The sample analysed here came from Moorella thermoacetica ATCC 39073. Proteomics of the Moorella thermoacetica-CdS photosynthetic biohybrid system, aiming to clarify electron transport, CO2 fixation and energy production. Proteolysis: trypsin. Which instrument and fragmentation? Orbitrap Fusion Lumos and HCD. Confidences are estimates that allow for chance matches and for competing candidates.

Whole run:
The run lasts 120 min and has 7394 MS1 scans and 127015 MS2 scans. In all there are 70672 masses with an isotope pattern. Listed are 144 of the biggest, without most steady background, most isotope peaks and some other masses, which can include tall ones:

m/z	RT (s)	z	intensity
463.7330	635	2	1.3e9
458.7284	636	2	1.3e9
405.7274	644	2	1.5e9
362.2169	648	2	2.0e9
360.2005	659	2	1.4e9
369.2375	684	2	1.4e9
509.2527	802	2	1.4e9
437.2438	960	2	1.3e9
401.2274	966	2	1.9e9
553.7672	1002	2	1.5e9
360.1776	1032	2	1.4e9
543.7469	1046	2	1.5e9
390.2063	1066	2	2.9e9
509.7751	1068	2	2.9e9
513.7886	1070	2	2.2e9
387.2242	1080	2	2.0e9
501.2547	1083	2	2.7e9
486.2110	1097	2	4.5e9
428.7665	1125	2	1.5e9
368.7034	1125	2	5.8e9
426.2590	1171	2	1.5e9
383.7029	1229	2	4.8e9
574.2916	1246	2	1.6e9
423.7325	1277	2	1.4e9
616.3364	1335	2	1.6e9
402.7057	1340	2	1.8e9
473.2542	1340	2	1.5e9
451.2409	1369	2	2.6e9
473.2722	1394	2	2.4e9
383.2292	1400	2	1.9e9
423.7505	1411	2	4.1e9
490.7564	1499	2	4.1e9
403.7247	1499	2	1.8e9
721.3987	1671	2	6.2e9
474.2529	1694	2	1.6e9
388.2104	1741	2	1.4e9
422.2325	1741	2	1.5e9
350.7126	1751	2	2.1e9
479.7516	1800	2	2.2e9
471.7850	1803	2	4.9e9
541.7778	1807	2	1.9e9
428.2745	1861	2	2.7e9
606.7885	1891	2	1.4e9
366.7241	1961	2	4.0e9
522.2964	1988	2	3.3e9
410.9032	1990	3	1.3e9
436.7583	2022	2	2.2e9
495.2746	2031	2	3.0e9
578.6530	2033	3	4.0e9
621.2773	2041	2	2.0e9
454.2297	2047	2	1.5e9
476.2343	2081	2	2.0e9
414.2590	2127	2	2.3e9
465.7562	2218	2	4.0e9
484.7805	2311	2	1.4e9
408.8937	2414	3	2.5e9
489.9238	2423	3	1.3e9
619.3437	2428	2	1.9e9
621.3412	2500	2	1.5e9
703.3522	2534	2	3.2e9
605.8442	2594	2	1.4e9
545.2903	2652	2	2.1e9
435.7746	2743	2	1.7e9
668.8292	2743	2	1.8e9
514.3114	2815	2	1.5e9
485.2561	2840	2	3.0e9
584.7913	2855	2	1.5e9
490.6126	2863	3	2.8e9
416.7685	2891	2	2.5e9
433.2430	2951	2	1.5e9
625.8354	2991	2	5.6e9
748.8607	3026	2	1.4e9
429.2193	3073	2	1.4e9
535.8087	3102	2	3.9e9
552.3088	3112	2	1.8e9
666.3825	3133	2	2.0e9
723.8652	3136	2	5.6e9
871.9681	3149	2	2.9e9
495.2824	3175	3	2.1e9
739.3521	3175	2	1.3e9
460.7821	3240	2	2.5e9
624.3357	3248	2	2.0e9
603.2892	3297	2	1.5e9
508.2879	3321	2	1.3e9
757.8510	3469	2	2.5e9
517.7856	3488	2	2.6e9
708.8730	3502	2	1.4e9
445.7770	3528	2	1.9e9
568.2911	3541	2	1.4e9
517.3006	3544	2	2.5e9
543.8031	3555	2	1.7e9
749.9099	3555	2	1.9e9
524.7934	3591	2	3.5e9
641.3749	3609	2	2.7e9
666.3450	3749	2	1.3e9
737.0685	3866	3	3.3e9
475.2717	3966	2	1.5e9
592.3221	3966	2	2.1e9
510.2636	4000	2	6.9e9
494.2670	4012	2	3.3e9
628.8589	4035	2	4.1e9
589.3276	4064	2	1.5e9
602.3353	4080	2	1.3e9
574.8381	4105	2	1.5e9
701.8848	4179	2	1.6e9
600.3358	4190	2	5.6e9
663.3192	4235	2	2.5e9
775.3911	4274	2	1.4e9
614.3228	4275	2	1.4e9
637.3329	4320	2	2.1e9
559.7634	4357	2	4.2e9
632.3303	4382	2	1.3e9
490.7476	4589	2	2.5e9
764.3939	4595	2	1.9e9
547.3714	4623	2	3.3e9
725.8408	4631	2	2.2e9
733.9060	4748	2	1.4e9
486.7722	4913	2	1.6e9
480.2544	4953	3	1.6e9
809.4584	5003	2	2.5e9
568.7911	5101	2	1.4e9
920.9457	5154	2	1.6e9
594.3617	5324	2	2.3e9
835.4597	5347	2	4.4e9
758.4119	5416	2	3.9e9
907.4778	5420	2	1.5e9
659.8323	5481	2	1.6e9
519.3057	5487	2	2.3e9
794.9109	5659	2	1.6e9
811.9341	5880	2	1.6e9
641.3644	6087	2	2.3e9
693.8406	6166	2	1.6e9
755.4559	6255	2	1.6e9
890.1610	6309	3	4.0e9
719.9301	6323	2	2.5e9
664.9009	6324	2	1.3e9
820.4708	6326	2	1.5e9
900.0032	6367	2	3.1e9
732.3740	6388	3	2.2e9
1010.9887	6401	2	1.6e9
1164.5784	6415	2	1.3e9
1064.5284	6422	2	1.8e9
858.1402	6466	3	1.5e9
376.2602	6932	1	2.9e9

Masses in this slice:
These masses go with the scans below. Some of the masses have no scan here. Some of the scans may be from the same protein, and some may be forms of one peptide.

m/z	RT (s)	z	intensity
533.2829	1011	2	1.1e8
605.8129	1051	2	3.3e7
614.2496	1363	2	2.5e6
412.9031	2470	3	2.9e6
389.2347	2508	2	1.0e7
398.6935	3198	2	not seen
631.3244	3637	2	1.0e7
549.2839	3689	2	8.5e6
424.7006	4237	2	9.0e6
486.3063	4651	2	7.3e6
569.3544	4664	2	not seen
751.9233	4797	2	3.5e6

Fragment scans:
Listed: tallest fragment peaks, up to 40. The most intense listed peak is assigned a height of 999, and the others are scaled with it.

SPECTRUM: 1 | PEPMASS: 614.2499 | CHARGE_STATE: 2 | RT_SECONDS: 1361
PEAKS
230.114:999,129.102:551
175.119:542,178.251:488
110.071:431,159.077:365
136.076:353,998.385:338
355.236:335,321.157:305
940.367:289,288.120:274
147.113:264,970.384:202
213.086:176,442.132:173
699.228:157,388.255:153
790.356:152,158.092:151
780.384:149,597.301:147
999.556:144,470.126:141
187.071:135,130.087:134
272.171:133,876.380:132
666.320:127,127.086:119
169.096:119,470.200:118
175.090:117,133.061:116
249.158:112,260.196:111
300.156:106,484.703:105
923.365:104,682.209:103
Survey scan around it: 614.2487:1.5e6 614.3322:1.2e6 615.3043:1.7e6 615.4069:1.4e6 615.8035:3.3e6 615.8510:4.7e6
Annotated peaks: no assignments
Shortlist: no reliable match

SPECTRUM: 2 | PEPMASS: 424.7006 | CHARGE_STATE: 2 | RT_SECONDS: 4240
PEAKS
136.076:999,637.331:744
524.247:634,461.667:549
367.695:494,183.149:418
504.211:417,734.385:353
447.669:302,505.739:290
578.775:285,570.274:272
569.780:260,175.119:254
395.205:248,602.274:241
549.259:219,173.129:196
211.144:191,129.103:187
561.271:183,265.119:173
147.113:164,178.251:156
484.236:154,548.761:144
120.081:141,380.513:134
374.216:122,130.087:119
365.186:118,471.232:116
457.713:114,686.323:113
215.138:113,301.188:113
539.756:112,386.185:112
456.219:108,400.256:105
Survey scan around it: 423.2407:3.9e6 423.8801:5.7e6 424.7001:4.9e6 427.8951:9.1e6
Annotated peaks: no assignments
Shortlist: unknown

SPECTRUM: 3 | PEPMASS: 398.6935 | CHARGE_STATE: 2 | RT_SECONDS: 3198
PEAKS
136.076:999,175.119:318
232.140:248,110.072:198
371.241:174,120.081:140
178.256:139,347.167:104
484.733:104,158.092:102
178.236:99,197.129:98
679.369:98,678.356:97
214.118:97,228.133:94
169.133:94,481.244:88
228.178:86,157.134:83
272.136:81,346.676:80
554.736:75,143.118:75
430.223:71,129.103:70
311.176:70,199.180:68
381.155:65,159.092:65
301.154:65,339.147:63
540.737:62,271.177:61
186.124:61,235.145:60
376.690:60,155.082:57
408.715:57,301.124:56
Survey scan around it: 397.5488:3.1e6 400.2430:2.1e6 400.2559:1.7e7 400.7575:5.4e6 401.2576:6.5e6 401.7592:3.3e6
Annotated peaks: no assignments
Shortlist: not identified

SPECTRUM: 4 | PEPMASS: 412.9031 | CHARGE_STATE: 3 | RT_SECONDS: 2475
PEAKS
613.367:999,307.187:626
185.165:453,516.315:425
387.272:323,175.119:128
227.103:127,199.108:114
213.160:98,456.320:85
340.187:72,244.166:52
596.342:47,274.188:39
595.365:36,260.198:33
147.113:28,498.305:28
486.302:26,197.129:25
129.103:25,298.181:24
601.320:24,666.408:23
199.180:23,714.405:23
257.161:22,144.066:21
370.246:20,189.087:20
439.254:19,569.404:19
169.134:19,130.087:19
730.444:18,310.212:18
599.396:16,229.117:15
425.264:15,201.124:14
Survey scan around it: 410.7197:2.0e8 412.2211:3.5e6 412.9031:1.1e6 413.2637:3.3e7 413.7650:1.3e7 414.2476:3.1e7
Annotated peaks: 147.11 = y(1) +K; 129.10 = y(1)-18; 130.09 = y(1)-17; 189.09 = a(2)
Shortlist:
1. DTAGPSLHVLVK (confidence 0.60)

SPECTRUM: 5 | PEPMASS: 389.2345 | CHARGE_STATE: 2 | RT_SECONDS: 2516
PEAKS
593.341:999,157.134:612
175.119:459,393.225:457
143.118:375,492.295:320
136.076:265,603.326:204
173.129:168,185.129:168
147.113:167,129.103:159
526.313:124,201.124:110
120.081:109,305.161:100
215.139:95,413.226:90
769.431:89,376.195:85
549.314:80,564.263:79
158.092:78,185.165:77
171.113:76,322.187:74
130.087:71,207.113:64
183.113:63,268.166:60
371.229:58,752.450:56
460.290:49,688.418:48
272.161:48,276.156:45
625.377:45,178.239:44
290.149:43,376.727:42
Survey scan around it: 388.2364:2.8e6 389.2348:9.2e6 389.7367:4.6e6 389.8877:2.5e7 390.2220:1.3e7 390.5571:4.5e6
Annotated peaks: 175.12 = y(1) +R; 322.19 = y(2) +F; 393.23 = y(3) +A; 492.30 = y(4) +V; 593.34 = y(5) +T; 185.13 = b(2) +AL; 158.09 = y(1)-17; 305.16 = y(2)-17; 376.20 = y(3)-17; 688.42 = y(6)-18; 268.17 = b(3)-18; 157.13 = a(2); 143.12 = int VA-28; 171.11 = int VA; 173.13 = int TV-28; 183.11 = int TV-18; 201.12 = int TV; 215.14 = int LT; 272.16 = int TVA; 120.08 = imm F
Shortlist:
1. ALTVAFR (confidence 0.99)

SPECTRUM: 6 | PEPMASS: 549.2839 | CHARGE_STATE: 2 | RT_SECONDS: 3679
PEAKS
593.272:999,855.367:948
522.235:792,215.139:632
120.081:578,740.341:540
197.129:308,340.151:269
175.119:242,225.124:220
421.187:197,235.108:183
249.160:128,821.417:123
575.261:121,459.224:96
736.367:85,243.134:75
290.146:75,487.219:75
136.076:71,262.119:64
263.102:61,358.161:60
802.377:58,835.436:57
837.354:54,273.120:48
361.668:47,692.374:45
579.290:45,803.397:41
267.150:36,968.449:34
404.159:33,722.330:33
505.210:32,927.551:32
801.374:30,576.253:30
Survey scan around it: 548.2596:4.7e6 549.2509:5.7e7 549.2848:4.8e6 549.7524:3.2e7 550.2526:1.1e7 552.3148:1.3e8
Annotated peaks: 579.29 = y(6); 290.15 = y(6)(2+); 692.37 = y(7) +L; 821.42 = y(8) +E; 803.40 = y(8)-18; 249.16 = a(2); 120.08 = imm F; 136.08 = imm Y
Shortlist:
1. YIELGNFGGK (confidence 0.90)
Further peaks fit a co-eluting peptide: ELDFATMDR [z=2] - 175.12 = y(1); 243.13 = b(2); 358.16 = b(3); 421.19 = y(3); 522.24 = y(4); 593.27 = y(5); 740.34 = y(6); 855.37 = y(7); 968.45 = y(8)

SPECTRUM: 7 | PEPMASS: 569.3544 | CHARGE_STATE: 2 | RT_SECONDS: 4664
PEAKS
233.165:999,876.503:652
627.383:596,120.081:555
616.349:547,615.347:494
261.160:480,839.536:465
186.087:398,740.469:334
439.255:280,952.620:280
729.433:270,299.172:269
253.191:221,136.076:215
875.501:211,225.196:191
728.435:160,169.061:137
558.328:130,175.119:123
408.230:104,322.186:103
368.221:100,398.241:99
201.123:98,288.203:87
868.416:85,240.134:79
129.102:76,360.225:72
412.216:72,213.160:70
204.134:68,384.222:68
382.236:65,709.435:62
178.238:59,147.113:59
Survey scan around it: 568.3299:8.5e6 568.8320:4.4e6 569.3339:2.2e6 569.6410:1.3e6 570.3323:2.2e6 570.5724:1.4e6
Annotated peaks: 175.12 = y(1) +R; 288.20 = y(2) +I; 627.38 = y(5) +PLE; 740.47 = y(6) +I; 839.54 = y(7) +V; 952.62 = y(8) +I; 186.09 = b(2) +GQ; 299.17 = b(3) +I; 398.24 = b(4) +V; 169.06 = b(2)-17
Shortlist:
1. GQIVIPLEIR (confidence 0.99)

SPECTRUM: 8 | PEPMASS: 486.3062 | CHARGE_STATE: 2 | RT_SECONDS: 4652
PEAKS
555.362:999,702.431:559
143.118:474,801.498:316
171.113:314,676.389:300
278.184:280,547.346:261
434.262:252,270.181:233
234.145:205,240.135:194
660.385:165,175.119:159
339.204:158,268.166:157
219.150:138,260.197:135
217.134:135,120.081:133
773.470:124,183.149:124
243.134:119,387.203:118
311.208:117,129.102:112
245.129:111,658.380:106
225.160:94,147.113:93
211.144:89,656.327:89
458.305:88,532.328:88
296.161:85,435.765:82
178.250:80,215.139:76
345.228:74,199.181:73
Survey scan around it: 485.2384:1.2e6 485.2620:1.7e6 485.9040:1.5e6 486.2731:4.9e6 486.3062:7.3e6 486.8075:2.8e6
Annotated peaks: 175.12 = y(1) +R; 345.23 = y(3) +VA; 458.31 = y(4) +L; 555.36 = y(5) +P; 278.18 = y(5)(2+); 702.43 = y(6) +F; 801.50 = y(7) +V; 171.11 = b(2) +GI; 270.18 = b(3) +V; 143.12 = a(2); 183.15 = int PL-28; 211.14 = int PL; 217.13 = int FP-28; 245.13 = int FP; 120.08 = imm F
Shortlist:
1. GIVFPLVAR (confidence 0.99)

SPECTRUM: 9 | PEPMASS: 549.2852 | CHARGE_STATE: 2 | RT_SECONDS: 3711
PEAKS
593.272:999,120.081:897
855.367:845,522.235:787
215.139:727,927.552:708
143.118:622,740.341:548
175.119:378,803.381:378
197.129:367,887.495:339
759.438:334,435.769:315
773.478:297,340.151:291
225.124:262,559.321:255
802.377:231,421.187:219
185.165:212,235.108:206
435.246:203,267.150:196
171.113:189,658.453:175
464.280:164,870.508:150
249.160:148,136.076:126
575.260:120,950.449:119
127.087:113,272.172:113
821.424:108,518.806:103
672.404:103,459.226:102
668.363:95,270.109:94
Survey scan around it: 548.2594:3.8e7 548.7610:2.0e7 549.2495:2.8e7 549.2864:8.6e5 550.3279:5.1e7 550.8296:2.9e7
Annotated peaks: 821.42 = y(8); 249.16 = a(2); 120.08 = imm F; 136.08 = imm Y
Shortlist:
1. YIELGNFGGK (confidence 0.60)
Further peaks fit a co-eluting peptide: ELDFATMDR [z=2] - 175.12 = y(1); 421.19 = y(3); 522.24 = y(4); 593.27 = y(5); 740.34 = y(6); 855.37 = y(7)

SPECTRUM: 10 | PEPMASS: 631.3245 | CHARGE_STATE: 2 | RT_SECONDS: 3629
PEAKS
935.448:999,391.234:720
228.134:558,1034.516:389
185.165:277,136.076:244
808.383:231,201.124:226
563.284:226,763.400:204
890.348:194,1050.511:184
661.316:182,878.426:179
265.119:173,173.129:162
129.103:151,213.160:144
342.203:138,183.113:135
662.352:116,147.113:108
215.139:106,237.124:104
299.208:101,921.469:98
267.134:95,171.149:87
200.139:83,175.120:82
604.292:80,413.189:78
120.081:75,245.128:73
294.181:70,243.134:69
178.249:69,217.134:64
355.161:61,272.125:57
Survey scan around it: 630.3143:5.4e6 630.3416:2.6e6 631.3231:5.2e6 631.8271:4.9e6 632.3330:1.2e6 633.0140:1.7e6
Annotated peaks: 147.11 = y(1) +K; 294.18 = y(2) +F; 391.23 = y(3) +P; 563.28 = y(5) +GD; 662.35 = y(6) +V; 763.40 = y(7) +T; 878.43 = y(8) +D; 935.45 = y(9) +G; 1034.52 = y(10) +V; 228.13 = b(3) +AGV; 129.10 = y(1)-18; 200.14 = a(3); 173.13 = int TV-28; 183.11 = int TV-18; 201.12 = int TV; 217.13 = int PF-28; 245.13 = int PF; 272.13 = int VGD; 120.08 = imm F
Shortlist:
1. AGVVGDTVGDPFK (confidence 0.99)
Further peaks fit a co-eluting peptide: VIEIFGPESSGK [z=2] - 213.16 = b(2); 342.20 = b(3); 604.29 = y(6); 661.32 = y(7); 808.38 = y(8); 921.47 = y(9); 1050.51 = y(10)

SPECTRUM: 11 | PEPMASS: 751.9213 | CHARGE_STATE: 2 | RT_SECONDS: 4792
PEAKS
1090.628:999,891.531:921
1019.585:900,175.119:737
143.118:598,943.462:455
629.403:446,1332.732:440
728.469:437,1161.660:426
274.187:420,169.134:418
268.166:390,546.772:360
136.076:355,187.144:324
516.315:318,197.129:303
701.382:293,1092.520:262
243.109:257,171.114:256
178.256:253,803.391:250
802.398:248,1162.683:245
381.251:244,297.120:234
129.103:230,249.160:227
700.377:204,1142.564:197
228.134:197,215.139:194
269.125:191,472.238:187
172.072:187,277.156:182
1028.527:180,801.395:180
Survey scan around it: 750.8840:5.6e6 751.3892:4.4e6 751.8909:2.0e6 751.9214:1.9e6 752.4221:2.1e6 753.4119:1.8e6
Annotated peaks: 175.12 = y(1) +R; 274.19 = y(2) +V; 516.32 = y(4) +LE; 629.40 = y(5) +I; 728.47 = y(6) +V; 891.53 = y(7) +Y; 1019.59 = y(8) +Q; 1090.63 = y(9) +A; 1161.66 = y(10) +A; 1332.73 = y(12) +GN; 171.11 = b(2) +AV; 228.13 = b(3) +G; 143.12 = a(2); 172.07 = int GN; 243.11 = int GNA; 136.08 = imm Y
Shortlist:
1. AVGNAAQYVILEVR (confidence 0.99)

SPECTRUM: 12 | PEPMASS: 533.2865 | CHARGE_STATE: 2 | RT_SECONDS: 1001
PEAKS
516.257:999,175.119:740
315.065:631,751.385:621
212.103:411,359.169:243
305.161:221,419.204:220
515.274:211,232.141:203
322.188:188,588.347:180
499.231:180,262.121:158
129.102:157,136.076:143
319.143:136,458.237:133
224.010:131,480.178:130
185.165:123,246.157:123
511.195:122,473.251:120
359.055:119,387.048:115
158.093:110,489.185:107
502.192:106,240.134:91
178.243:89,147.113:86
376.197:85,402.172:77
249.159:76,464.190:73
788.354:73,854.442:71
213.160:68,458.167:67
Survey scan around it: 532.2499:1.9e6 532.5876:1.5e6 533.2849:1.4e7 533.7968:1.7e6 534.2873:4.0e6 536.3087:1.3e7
Annotated peaks: 175.12 = y(1) +R; 322.19 = y(2) +F; 458.24 = b(4); 158.09 = y(1)-17; 305.16 = y(2)-17
Shortlist:
1. ERTAERFR as its M+1 isotope (confidence 0.60)

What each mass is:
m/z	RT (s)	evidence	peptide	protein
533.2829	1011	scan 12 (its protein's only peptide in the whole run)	ERTAERFR as its M+1 isotope (uncertain)	Transcriptional regulator, AbrB family (Q2RM08), if the peptide is right (rests on one peptide)
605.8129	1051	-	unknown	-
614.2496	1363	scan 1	unknown	-
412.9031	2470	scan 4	DTAGPSLHVLVK (uncertain)	hppA2, if the peptide is right
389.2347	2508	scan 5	ALTVAFR	hppA2
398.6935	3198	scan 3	unknown	-
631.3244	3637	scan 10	AGVVGDTVGDPFK	hppA2
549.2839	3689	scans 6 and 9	YIELGNFGGK	hppA2
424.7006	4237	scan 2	unknown	-
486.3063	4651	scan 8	GIVFPLVAR	hppA2
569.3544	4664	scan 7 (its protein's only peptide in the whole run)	GQIVIPLEIR	Transcriptional regulator, AbrB family (Q2RM08) (rests on one peptide)
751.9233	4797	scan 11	AVGNAAQYVILEVR	hppA2

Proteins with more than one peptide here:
- Scans 5, 6, 8, 10 and 11: 5 peptides of K(+)-insensitive pyrophosphate-energized proton pump 2 (hppA2, Q2RLE0). These scans cover residues 117-123, 254-262, 528-541, 628-637 and 644-656 of its 682 residues. Scans 4 and 9 may belong here too.